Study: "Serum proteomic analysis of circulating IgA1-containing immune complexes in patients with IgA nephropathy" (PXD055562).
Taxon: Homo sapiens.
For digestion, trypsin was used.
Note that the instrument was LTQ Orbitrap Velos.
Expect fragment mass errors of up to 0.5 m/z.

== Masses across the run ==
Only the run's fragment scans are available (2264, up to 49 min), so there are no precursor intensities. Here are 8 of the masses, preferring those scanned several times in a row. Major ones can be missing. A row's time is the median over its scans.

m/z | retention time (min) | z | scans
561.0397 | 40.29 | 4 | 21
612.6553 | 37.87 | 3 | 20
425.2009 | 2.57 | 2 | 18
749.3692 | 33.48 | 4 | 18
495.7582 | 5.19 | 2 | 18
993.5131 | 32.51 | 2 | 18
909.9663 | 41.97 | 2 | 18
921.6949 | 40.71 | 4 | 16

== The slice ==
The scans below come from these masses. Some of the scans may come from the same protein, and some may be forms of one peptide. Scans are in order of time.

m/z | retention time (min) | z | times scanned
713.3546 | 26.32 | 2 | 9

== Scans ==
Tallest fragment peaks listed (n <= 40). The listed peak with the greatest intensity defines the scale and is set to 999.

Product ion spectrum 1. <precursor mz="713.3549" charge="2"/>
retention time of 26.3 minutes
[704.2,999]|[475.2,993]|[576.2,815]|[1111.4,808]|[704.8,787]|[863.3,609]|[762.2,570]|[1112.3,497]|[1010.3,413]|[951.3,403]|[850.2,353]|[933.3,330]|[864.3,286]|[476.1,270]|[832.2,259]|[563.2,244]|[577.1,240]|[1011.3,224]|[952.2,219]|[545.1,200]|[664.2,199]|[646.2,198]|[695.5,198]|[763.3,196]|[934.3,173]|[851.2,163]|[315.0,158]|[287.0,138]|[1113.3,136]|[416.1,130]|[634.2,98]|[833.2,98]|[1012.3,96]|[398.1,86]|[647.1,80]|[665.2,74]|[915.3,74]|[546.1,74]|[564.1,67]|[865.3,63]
Sequence: no confident match

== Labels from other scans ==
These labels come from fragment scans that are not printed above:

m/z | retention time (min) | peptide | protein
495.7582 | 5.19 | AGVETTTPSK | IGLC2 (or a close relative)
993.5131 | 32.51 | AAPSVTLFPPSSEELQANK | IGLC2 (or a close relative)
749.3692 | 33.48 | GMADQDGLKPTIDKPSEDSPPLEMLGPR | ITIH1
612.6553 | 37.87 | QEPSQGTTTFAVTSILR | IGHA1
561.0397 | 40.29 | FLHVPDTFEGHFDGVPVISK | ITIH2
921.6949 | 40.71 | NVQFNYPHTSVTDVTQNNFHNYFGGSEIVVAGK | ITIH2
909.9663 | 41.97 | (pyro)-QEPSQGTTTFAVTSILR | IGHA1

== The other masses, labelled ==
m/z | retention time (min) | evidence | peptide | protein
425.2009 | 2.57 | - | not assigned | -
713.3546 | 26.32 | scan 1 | not assigned | -